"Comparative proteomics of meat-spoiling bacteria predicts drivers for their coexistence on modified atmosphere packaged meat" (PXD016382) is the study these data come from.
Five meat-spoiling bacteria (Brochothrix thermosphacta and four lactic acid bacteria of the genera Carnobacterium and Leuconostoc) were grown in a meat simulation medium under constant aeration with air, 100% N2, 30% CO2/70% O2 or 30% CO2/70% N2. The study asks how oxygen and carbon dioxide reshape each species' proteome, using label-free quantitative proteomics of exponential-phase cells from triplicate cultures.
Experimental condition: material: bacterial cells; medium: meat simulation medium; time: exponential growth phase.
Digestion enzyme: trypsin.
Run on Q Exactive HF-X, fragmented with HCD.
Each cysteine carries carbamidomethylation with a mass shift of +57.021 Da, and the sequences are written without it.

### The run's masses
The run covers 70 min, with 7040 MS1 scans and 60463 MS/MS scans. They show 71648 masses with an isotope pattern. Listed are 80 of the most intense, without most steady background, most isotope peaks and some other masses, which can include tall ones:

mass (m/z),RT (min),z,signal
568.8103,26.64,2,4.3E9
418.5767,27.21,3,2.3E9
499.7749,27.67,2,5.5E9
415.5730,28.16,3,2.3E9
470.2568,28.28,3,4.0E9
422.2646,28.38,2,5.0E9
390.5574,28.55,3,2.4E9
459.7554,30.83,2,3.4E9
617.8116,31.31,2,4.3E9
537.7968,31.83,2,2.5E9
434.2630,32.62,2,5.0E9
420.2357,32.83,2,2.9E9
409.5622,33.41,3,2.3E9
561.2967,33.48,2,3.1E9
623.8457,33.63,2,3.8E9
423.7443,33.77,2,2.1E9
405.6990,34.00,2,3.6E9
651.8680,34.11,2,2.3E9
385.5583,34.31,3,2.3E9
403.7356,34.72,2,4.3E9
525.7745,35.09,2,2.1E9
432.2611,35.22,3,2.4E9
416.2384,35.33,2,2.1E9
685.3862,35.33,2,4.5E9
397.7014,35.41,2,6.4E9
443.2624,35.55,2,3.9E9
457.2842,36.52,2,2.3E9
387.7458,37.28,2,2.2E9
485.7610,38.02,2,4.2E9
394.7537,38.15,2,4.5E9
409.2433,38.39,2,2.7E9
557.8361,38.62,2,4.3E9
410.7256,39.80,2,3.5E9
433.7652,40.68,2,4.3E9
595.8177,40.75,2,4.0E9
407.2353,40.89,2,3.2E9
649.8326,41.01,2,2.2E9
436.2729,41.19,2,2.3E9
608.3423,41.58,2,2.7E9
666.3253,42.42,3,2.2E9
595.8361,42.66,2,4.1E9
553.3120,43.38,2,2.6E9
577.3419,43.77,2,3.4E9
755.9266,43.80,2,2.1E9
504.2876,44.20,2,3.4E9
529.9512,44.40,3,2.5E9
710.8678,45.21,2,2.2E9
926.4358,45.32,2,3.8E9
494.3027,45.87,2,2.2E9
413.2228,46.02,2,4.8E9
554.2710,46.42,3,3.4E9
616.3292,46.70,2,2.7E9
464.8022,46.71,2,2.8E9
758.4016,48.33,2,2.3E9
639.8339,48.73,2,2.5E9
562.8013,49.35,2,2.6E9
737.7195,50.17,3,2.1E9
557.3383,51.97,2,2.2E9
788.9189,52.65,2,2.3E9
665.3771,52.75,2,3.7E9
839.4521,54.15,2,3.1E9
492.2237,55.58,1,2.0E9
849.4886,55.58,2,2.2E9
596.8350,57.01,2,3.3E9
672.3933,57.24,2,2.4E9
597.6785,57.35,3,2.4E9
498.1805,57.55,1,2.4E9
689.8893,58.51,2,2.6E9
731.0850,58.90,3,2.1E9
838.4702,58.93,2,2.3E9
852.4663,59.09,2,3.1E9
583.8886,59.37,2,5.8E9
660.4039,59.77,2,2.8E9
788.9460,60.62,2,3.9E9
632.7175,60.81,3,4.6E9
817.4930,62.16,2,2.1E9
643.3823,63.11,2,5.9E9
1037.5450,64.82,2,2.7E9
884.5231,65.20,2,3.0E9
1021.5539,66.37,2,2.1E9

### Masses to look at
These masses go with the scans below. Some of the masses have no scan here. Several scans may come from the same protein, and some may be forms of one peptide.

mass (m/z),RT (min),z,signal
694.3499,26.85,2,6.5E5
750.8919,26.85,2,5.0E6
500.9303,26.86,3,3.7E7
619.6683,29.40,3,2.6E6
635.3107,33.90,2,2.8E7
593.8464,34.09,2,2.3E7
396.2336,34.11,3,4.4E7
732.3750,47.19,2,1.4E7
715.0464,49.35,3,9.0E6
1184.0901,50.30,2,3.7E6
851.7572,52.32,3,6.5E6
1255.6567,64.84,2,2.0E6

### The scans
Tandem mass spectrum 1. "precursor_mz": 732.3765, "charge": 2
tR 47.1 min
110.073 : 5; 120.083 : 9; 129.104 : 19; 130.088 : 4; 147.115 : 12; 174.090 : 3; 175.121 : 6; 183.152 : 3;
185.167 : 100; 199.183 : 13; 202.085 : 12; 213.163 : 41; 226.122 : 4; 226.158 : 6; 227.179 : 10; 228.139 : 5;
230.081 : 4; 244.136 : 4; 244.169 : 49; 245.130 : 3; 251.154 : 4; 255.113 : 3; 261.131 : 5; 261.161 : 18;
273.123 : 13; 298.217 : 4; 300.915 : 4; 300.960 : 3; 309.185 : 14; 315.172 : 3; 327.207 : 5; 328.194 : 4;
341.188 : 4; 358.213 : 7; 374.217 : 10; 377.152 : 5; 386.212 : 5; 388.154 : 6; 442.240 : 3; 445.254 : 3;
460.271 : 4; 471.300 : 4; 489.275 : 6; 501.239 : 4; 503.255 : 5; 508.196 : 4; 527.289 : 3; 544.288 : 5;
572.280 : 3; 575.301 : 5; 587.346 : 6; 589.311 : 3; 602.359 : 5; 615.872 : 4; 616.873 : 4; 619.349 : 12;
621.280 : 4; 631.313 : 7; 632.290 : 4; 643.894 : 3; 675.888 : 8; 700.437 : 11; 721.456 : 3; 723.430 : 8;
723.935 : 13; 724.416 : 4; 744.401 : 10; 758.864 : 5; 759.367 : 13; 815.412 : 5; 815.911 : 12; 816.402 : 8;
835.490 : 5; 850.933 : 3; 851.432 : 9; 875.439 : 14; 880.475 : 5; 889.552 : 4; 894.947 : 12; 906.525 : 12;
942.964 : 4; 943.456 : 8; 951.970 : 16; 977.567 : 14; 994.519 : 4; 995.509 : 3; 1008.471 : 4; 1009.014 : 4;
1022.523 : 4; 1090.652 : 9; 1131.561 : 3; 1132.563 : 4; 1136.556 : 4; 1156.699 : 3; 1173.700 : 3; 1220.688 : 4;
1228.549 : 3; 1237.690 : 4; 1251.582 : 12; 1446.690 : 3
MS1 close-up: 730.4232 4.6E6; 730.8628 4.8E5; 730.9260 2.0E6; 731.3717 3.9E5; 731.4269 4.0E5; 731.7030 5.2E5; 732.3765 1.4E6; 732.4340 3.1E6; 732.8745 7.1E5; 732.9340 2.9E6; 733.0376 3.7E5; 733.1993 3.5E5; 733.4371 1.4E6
Call: VIDNFMIQSGDPK (very strong)
Fragment ions:
* 185.167 = a2
* 244.169 = y2
* 213.163 = b2
* 129.104 = y1-H2O
* 875.439 = y8
* 273.123 = QSG internal
* 1251.582 = y11
* 147.115 = y1
* 744.401 = y7
* 120.083 = imm F
* 816.402 = b7-NH3
* 631.313 = y6
* 226.158 = y2-H2O
* 388.154 = QSGD internal
* 377.152 = DNF internal
* 503.255 = y5
* 386.212 = IQSG internal
* 130.088 = y1-NH3
* 508.196 = DNFM internal
* 1136.556 = y10
* 328.194 = b3
* 341.188 = y3-H2O
* 589.311 = b5
* 572.280 = b5-NH3
* 442.240 = b4
* 255.113 = QSG-H2O internal
Another precursor seems to contribute: ILM[+15.9949]LAANHILNPK/2 at m/z 732.44, with b2 227.179, y3 358.213, b3 374.217, y4 471.300, y7 835.490, y8 906.525, y9 977.567, y10 1090.652, y11 1237.690

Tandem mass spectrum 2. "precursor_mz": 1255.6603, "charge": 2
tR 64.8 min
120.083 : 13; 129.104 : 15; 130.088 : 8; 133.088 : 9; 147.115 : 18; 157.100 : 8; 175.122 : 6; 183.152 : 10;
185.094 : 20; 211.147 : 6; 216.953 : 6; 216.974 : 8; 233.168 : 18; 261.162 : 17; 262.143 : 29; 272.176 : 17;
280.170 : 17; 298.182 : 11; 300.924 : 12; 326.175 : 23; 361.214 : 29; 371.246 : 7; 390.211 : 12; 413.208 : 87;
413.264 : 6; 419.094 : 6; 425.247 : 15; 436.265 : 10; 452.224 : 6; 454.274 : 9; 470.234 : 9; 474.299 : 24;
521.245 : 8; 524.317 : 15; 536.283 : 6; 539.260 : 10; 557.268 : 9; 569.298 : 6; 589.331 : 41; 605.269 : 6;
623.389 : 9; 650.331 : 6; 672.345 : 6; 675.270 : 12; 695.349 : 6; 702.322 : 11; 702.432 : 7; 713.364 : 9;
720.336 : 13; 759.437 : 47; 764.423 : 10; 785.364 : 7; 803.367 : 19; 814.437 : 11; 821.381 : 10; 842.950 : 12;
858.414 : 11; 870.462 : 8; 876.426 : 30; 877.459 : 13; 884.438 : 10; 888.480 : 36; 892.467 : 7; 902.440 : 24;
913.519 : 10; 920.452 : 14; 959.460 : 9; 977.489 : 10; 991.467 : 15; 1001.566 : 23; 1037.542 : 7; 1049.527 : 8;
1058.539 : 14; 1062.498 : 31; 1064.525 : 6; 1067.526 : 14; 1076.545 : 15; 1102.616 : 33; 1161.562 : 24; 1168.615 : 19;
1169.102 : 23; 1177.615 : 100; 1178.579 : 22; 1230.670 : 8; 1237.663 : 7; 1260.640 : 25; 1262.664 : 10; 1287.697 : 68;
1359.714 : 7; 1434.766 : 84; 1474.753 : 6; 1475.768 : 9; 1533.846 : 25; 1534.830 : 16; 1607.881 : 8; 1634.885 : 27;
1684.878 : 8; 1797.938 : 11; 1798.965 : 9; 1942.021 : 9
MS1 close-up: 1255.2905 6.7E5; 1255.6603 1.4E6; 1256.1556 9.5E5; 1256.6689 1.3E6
Call: GVPSLDGSYTVFGQTIEGLDIVDK (very strong)
Fragment ions:
* 1177.615 = y22²⁺
* 413.208 = PSLD internal
* 1434.766 = y13
* 1287.697 = y12
* 759.437 = y7
* 589.331 = y5
* 888.480 = y8
* 1102.616 = y10
* 876.426 = b9
* 361.214 = y3
* 262.143 = y2
* 1634.885 = y15
* 1533.846 = y14
* 474.299 = y4
* 1169.102 = y22-NH3²⁺
* 1001.566 = y9
* 185.094 = PS internal
* 1168.615 = y22-H2O²⁺
* 147.115 = y1
* 280.170 = PSL-H2O internal
* 1076.545 = b11
* 129.104 = a2
* 1058.539 = b11-H2O
* 120.083 = imm F
* 858.414 = b9-H2O
* 1797.938 = y16
* 298.182 = PSL internal
* 436.265 = b5-H2O
* 454.274 = b5
* 959.460 = b10-H2O
* 557.268 = PSLDGS internal
* 713.364 = b8
* 470.234 = PSLDG internal
* 1942.021 = y18
* 870.462 = y8-H2O
* 130.088 = y1-NH3
* 157.100 = b2
* 1230.670 = y11
* 695.349 = b8-H2O
* 569.298 = b6

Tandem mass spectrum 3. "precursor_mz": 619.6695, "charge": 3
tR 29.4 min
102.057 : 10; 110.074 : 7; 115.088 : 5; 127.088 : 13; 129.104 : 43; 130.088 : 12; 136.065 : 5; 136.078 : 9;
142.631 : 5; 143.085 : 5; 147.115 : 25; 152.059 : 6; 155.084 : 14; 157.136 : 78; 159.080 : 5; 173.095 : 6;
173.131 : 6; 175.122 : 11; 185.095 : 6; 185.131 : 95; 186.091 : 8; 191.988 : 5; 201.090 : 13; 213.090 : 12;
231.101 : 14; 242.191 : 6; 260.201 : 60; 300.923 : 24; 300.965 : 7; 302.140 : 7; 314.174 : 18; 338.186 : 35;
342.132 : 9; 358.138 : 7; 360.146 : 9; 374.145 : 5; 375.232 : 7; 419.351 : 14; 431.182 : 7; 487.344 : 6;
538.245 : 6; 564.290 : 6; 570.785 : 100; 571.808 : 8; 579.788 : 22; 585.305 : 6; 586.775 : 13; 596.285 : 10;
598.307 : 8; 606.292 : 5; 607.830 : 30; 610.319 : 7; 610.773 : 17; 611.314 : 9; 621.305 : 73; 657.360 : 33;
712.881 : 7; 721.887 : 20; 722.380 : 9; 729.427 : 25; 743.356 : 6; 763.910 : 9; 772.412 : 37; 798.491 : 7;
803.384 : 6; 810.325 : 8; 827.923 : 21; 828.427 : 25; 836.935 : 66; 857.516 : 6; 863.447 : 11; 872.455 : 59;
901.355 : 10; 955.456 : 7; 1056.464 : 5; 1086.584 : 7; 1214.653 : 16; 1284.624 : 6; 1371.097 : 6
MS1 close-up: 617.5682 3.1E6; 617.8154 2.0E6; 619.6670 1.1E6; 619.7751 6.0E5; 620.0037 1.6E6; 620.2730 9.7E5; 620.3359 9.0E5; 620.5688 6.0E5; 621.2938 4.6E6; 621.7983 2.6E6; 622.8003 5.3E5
Call: IAETEVGANDKPEKDIK (very strong)
Fragment ions:
* 185.131 = b2
* 157.136 = a2
* 836.935 = y15²⁺
* 260.201 = y2
* 872.455 = y16²⁺
* 129.104 = y1-H2O
* 772.412 = y14²⁺
* 657.360 = y12²⁺
* 607.830 = y11²⁺
* 828.427 = y15-NH3²⁺
* 147.115 = y1
* 729.427 = y6
* 827.923 = y15-H2O²⁺
* 721.887 = y13²⁺
* 314.174 = b3
* 1214.653 = y11
* 231.101 = ET internal
* 201.090 = AE internal
* 130.088 = y1-NH3
* 213.090 = ET-H2O internal
* 863.447 = y16-H2O²⁺
* 102.057 = imm E
* 342.132 = ETE-H2O internal
* 360.146 = ETE internal
* 186.091 = AN internal
* 431.182 = AETE internal
* 712.881 = y13-H2O²⁺
* 375.232 = y3
* 302.140 = AET internal
* 1086.584 = y9
* 358.138 = GAND internal
* 242.191 = y2-H2O
* 857.516 = y7
* 173.095 = AE-CO internal

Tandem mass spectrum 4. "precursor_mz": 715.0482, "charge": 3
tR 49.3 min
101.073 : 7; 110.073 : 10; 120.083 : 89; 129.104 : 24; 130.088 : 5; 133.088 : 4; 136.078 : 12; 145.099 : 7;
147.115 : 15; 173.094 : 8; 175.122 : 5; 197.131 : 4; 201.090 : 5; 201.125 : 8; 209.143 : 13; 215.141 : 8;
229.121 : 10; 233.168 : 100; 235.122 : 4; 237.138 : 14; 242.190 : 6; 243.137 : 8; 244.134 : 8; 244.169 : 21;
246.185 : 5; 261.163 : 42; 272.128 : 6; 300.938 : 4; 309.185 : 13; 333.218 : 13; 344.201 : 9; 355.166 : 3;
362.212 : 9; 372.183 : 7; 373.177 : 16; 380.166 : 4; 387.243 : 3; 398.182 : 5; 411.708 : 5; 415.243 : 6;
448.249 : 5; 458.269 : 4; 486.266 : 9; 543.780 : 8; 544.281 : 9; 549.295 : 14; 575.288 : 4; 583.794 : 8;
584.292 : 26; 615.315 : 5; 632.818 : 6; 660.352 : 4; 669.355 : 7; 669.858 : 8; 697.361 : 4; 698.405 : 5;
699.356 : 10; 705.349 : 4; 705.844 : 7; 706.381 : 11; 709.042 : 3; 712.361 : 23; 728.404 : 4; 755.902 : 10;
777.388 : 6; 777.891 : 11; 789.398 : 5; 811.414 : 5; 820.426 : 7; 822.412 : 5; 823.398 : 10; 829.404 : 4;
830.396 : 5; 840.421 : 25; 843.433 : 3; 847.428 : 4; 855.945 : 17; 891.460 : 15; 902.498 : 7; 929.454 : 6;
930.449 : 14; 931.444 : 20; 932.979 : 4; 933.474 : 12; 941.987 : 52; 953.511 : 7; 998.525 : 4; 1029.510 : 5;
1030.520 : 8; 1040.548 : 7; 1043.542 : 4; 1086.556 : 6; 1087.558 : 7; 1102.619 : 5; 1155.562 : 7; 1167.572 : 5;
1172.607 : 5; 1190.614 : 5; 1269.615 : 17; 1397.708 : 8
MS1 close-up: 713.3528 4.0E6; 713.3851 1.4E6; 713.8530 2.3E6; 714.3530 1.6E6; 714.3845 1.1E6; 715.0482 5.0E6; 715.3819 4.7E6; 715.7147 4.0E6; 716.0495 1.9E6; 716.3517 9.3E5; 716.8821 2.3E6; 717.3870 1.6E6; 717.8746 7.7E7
Call: FLTAAEIKNDSIQYTDSVK (very strong)
Fragment ions:
* 233.168 = a2
* 120.083 = imm F
* 941.987 = y17²⁺
* 261.163 = b2
* 840.421 = y7
* 129.104 = y1-H2O
* 712.361 = y6
* 1269.615 = y11
* 855.945 = y15²⁺
* 373.177 = TAAE internal
* 147.115 = y1
* 891.460 = y16²⁺
* 549.295 = y5
* 333.218 = y3
* 933.474 = y17-NH3²⁺
* 136.078 = imm Y
* 699.356 = y12²⁺
* 823.398 = y7-NH3
* 755.902 = y13²⁺
* 362.212 = b3
* 544.281 = b10-NH3²⁺ isotope
* 344.201 = b3-H2O
* 486.266 = b9-NH3²⁺
* 543.780 = b10-NH3²⁺
* 1397.708 = y12
* 201.125 = SI internal
* 215.141 = LT internal
* 173.094 = TA internal
* 244.134 = TAA internal
* 243.137 = EI internal
* 101.073 = imm Q
* 953.511 = y8
* 1087.558 = b10-NH3 isotope
* 1040.548 = y9
* 820.426 = y14²⁺
* 145.099 = TA-CO internal
* 1155.562 = y10
* 272.128 = AAE internal
* 415.243 = b4-H2O
* 1086.556 = b10-NH3
* 242.190 = IK internal
* 448.249 = y4
* 615.315 = b6-H2O
* 822.412 = y7-H2O
* 130.088 = y1-NH3
* 201.090 = AE internal
* 1190.614 = b11
* 1172.607 = b11-H2O
* 246.185 = y2
* 411.708 = y7-H2O²⁺
* 811.414 = y14-H2O²⁺
* 932.979 = y17-H2O²⁺
* 728.404 = b7-H2O
* 998.525 = y18²⁺
* 197.131 = LT-H2O internal
* 847.428 = y15-NH3²⁺
* 709.042 = p-H2O³⁺

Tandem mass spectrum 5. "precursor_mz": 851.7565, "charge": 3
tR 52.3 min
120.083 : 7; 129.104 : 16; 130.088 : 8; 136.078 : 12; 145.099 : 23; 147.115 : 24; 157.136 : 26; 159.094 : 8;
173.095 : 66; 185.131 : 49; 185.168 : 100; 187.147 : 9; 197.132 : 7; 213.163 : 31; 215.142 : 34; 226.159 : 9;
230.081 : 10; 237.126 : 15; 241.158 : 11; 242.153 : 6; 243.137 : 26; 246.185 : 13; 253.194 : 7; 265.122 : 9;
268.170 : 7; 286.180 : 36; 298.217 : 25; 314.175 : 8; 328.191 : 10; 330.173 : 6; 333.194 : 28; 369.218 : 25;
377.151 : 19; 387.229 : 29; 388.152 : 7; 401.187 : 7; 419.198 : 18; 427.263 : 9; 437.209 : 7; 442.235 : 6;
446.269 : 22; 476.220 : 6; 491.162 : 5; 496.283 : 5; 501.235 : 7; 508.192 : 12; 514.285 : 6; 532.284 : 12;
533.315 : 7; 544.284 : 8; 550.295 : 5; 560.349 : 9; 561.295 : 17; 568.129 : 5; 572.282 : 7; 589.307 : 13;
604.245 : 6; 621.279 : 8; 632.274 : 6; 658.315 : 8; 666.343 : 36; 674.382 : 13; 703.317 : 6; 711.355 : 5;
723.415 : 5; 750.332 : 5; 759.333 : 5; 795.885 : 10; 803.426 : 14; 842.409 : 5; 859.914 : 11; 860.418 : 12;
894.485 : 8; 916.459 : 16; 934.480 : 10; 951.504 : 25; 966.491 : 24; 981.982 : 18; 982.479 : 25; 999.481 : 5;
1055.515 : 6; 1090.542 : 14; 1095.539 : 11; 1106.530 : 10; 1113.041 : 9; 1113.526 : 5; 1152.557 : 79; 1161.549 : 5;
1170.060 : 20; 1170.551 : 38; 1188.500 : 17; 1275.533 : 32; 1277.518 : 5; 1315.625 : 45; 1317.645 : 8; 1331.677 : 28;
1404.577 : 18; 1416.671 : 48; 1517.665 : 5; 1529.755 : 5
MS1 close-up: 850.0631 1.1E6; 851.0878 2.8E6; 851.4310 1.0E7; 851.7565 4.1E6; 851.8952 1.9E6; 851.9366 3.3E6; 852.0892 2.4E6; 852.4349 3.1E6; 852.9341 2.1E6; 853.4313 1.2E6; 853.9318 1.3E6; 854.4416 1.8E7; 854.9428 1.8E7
Call: VIDNFMIQSGDPKGDGTGGESIWK with an M+2 precursor (very strong)
Fragment ions:
* 185.168 = a2
* 666.343 = y13²⁺
* 213.163 = b2
* 1331.677 = y13
* 333.194 = y2
* 982.479 = y19²⁺ isotope
* 147.115 = y1
* 1170.060 = y22²⁺
* 377.151 = DNF internal
* 981.982 = y19²⁺
* 916.459 = y18²⁺
* 129.104 = y1-H2O
* 589.307 = b5
* 860.418 = y17²⁺ isotope
* 508.192 = DNFM internal
* 859.914 = y17²⁺
* 1106.530 = y11
* 328.191 = b3
* 230.081 = GDG internal
* 795.885 = y16²⁺
* 934.480 = y9
* 1317.645 = b12
* 130.088 = y1-NH3
* 159.094 = imm W
* 572.282 = b5-NH3
* 533.315 = y4
* 388.152 = QSGD internal
* 120.083 = imm F
* 442.235 = b4
* 1055.515 = y20²⁺
* 330.173 = ESI internal
* 703.317 = b6-NH3

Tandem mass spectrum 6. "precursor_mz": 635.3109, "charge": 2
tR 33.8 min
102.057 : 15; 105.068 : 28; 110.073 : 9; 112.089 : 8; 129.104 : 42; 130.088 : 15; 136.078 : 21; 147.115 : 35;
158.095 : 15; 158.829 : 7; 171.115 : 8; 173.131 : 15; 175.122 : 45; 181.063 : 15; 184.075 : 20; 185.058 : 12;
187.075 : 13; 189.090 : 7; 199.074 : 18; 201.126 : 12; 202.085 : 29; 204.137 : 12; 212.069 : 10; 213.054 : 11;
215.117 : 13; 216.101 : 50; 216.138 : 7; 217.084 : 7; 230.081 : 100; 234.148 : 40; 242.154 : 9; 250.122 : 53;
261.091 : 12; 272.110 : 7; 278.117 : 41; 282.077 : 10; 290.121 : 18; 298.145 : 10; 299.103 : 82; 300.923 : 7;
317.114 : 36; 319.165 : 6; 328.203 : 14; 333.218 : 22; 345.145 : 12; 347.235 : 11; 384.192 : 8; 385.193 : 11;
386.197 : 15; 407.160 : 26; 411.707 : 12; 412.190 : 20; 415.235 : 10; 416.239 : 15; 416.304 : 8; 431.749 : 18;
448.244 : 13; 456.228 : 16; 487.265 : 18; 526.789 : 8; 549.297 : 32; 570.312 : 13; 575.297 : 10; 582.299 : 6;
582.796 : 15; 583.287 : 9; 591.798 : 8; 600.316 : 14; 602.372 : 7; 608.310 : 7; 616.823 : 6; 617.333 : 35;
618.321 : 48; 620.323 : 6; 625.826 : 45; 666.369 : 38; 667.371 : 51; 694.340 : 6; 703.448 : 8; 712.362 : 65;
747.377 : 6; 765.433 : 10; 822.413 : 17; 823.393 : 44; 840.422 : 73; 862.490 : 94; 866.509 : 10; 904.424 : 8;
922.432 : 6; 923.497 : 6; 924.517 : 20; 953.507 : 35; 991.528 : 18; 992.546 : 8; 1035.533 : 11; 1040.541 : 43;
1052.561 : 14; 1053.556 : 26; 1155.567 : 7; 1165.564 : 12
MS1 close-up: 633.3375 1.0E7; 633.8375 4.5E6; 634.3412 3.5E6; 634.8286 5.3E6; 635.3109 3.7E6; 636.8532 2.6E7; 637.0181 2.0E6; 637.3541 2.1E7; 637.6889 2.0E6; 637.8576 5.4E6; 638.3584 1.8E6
Against scan 4, the neutral mass is about 873.52 Da lighter. The peaks in common include scan 4's y3, y4, y5, y6, y7, y8, y9 and y10.
Call: NDSIQYTDSVK (very strong)
Fragment ions:
* 230.081 = b2
* 299.103 = b3-H2O
* 840.422 = y7
* 712.362 = y6
* 823.393 = y7-NH3
* 1040.541 = y9
* 129.104 = y1-H2O
* 317.114 = b3
* 147.115 = y1
* 953.507 = y8
* 549.297 = y5
* 202.085 = a2
* 333.218 = y3
* 136.078 = imm Y
* 412.190 = b4-H2O
* 822.413 = y7-H2O
* 130.088 = y1-NH3
* 448.244 = y4
* 411.707 = y7-H2O²⁺
* 213.054 = b2-NH3
* 212.069 = b2-H2O
* 1155.567 = y10

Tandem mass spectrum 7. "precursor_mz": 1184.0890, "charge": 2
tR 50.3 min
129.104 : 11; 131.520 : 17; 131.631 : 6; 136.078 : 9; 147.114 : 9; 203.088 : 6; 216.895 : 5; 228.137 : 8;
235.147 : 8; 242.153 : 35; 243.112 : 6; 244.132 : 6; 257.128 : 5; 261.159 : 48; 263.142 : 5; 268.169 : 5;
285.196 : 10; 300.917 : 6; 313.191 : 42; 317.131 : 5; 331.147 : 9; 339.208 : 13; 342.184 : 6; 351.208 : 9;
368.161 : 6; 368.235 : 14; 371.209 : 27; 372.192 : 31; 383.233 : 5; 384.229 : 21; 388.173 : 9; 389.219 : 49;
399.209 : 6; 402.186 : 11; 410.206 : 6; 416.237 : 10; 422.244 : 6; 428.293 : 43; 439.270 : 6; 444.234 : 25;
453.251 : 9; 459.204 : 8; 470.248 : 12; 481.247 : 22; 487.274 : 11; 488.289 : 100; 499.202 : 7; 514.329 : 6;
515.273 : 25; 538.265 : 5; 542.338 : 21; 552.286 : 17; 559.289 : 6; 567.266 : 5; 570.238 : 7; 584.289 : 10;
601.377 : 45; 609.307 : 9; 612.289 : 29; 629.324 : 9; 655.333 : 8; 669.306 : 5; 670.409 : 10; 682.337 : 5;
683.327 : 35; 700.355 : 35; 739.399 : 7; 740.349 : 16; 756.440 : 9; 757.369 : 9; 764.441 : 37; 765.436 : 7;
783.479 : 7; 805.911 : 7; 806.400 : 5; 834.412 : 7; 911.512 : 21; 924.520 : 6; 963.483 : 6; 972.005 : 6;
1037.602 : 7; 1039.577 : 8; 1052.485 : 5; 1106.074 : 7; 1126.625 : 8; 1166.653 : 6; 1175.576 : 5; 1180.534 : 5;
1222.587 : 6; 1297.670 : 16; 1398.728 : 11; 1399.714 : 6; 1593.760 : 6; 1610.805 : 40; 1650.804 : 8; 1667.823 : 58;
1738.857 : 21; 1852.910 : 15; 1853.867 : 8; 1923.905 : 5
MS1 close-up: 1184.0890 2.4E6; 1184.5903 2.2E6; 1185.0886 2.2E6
Call: GALAMANAGPDTNGSQFYIVQNK (very strong)
Fragment ions:
* 488.289 = y4
* 1667.823 = y15
* 389.219 = y3
* 261.159 = y2
* 601.377 = y5
* 313.191 = b4
* 1610.805 = y14
* 764.441 = y6
* 242.153 = b3
* 700.355 = b8
* 683.327 = b8-NH3
* 372.192 = y3-NH3
* 612.289 = b7-NH3
* 371.209 = y3-H2O
* 515.273 = b6
* 444.234 = b5
* 911.512 = y7
* 1738.857 = y16
* 552.286 = QFYI internal
* 740.349 = b9-NH3
* 1297.670 = y11
* 1852.910 = y17
* 1398.728 = y12
* 129.104 = y1-H2O
* 487.274 = a6
* 416.237 = a5
* 285.196 = a4
* 147.114 = y1
* 757.369 = b9
* 136.078 = imm Y
* 388.173 = AMAN internal
* 1039.577 = y8
* 1650.804 = y15-NH3
* 228.137 = VQ internal
* 805.911 = y14²⁺
* 834.412 = y15²⁺
* 243.112 = QN internal
* 203.088 = AM internal
* 342.184 = VQN internal
* 244.132 = y2-NH3
* 317.131 = MAN internal
* 682.337 = b8-H2O
* 1175.576 = p-NH3²⁺
* 257.128 = ANA internal

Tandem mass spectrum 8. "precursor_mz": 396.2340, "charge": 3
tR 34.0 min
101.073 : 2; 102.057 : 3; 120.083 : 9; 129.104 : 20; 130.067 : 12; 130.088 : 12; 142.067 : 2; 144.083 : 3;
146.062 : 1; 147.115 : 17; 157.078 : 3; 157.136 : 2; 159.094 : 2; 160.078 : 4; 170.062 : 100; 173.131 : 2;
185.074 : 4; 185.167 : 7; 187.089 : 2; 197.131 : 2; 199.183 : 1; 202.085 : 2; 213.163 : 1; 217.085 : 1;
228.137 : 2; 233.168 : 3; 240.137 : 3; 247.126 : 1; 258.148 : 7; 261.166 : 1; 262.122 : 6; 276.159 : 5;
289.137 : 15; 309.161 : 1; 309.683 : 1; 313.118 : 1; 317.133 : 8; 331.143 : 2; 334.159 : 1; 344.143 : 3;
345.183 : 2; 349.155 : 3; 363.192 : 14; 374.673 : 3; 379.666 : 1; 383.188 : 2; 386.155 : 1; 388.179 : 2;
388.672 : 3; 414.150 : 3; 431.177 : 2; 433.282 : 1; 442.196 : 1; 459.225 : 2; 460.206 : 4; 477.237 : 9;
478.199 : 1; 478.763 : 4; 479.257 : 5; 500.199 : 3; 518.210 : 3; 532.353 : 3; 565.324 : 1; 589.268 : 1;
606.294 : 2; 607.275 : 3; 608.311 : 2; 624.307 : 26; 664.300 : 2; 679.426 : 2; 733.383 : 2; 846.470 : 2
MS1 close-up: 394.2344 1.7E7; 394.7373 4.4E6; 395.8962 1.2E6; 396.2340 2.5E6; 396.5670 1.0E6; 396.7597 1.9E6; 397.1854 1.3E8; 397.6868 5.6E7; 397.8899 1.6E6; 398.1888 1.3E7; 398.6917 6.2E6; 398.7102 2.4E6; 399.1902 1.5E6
Call: LVQLDDKVEK (very strong)
Fragment ions:
* 129.104 = y1-H2O
* 147.115 = y1
* 130.088 = y1-NH3
* 258.148 = y2-H2O
* 185.167 = a2
* 276.159 = y2
* 479.257 = y8-NH3²⁺
* 478.763 = y8-H2O²⁺
* 102.057 = imm E
* 101.073 = imm Q
* 733.383 = y6
* 846.470 = y7
* 213.163 = b2
* 309.683 = y5²⁺

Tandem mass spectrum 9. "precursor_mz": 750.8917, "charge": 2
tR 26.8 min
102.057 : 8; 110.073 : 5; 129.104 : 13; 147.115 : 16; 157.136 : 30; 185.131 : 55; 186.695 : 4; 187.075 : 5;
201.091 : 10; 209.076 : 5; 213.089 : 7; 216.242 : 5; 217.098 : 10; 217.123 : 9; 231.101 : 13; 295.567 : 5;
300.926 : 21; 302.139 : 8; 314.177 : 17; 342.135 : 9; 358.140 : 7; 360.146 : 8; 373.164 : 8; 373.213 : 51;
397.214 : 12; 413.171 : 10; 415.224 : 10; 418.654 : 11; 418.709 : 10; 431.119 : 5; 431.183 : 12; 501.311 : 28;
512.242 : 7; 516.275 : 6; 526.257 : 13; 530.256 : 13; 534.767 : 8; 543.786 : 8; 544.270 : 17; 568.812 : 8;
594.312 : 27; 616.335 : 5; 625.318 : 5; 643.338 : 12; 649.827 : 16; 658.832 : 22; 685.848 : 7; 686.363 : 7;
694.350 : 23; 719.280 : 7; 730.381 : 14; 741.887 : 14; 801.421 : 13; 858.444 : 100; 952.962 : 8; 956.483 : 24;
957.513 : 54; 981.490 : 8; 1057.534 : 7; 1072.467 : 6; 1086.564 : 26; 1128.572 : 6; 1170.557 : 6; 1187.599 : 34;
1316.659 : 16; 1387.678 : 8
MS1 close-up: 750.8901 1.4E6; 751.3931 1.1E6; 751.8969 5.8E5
Against scan 3, this peptide measures about 356.22 Da lighter. The peaks in common include that scan's b2, b3 and y1. Shifted by that mass, divided by the ion's charge: that scan's y6 to 373.213 (y3 here), y9 to 730.381 (y6 here), y11 to 858.444 (y8 here), y13²⁺ to 543.786 (y10²⁺ here), y14²⁺ to 594.312 (y11²⁺ here).
Call: IAETEVGANDKPEK (very strong)
Fragment ions:
* 858.444 = y8
* 185.131 = b2
* 957.513 = y9
* 373.213 = y3
* 1187.599 = y11
* 157.136 = a2
* 501.311 = y4
* 594.312 = y11²⁺
* 1086.564 = y10
* 694.350 = y13²⁺
* 658.832 = y12²⁺
* 314.177 = b3
* 544.270 = b5
* 1316.659 = y12
* 649.827 = y12-H2O²⁺
* 147.115 = y1
* 741.887 = p-H2O²⁺
* 730.381 = y6
* 231.101 = ET internal
* 801.421 = y7
* 129.104 = y1-H2O
* 526.257 = b5-H2O
* 431.183 = AETE internal
* 643.338 = b6
* 397.214 = b4-H2O
* 415.224 = b4
* 201.091 = AE internal
* 342.135 = ETE-H2O internal
* 1387.678 = y13
* 360.146 = ETE internal
* 102.057 = imm E
* 543.786 = y10²⁺
* 302.139 = AET internal
* 213.089 = ET-H2O internal
* 358.140 = GAND internal
* 516.275 = a5
* 1128.572 = b11
* 616.335 = y5

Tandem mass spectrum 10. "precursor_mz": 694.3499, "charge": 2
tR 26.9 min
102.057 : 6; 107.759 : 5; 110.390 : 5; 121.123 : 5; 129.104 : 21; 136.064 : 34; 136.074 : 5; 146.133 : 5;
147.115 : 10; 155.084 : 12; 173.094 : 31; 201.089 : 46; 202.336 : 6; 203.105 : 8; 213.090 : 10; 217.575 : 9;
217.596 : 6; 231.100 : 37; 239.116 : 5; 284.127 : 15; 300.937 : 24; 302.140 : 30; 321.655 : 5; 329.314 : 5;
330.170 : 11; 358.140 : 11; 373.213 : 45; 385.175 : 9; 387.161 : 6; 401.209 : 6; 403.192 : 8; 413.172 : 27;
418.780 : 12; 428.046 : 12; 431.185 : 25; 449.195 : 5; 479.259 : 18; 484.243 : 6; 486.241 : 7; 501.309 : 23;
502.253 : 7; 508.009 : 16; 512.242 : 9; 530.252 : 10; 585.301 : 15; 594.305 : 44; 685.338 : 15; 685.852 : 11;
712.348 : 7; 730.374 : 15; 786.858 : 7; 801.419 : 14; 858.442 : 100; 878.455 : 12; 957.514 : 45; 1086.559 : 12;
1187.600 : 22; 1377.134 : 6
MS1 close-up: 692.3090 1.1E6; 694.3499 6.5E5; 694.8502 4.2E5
Against scan 9, this peptide measures about 113.08 Da lighter. The two peak together, so the shorter may have broken off the longer in the ion source. The peaks in common include scan 9's y4, y6, y7, y8, y9, y10, y11 and y11²⁺. Shifted by that mass: scan 9's b3 to 201.089 (b2 here), b4 to 302.140 (b3 here), b5 to 431.185 (b4 here), b6 to 530.252 (b5 here).
Call: AETEVGANDKPEK (very strong)
Fragment ions:
* 858.442 = y8
* 201.089 = b2
* 957.514 = y9
* 373.213 = y3
* 594.305 = y11²⁺
* 231.100 = ET internal
* 173.094 = a2
* 302.140 = b3
* 413.172 = b4-H2O
* 431.185 = b4
* 501.309 = y4
* 1187.600 = y11
* 129.104 = y1-H2O
* 479.259 = y9²⁺
* 585.301 = y11-H2O²⁺
* 685.338 = p-H2O²⁺
* 730.374 = y6
* 284.127 = b3-H2O
* 801.419 = y7
* 1086.559 = y10
* 358.140 = GAND internal
* 330.170 = TEV internal
* 147.115 = y1
* 213.090 = ET-H2O internal
* 530.252 = b5
* 512.242 = b5-H2O
* 203.105 = ET-CO internal
* 401.209 = y7²⁺
* 102.057 = imm E

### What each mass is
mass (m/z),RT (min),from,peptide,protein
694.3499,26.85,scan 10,AETEVGANDKPEK,Peptidyl-prolyl cis-trans isomerase (A0A1D2KVU9)
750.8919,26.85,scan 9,IAETEVGANDKPEK,Peptidyl-prolyl cis-trans isomerase (A0A1D2KVU9)
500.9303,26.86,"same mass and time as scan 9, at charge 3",IAETEVGANDKPEK,Peptidyl-prolyl cis-trans isomerase (A0A1D2KVU9)
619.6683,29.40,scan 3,IAETEVGANDKPEKDIK,Peptidyl-prolyl cis-trans isomerase (A0A1D2KVU9)
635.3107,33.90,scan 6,NDSIQYTDSVK,Peptidyl-prolyl cis-trans isomerase (A0A1D2KVU9)
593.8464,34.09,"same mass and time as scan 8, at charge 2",LVQLDDKVEK,Peptidyl-prolyl cis-trans isomerase (A0A1D2KVU9)
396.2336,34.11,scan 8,LVQLDDKVEK,Peptidyl-prolyl cis-trans isomerase (A0A1D2KVU9)
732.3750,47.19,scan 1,VIDNFMIQSGDPK,Peptidyl-prolyl cis-trans isomerase (A0A1D2KVU9)
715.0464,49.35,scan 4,FLTAAEIKNDSIQYTDSVK,Peptidyl-prolyl cis-trans isomerase (A0A1D2KVU9)
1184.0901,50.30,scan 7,GALAMANAGPDTNGSQFYIVQNK,Peptidyl-prolyl cis-trans isomerase (A0A1D2KVU9)
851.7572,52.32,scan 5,VIDNFMIQSGDPKGDGTGGESIWK with an M+2 precursor,Peptidyl-prolyl cis-trans isomerase (A0A1D2KVU9)
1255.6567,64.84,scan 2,GVPSLDGSYTVFGQTIEGLDIVDK,Peptidyl-prolyl cis-trans isomerase (A0A1D2KVU9)

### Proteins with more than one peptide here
- Scans 1, 2, 3, 4, 5, 6, 7, 8, 9 and 10: 10 peptides of Peptidyl-prolyl cis-trans isomerase (CNY62_12200, A0A1D2KVU9). These scans cover residues 48-57, 104-127, 143-184 and 192-232 of its 240 residues.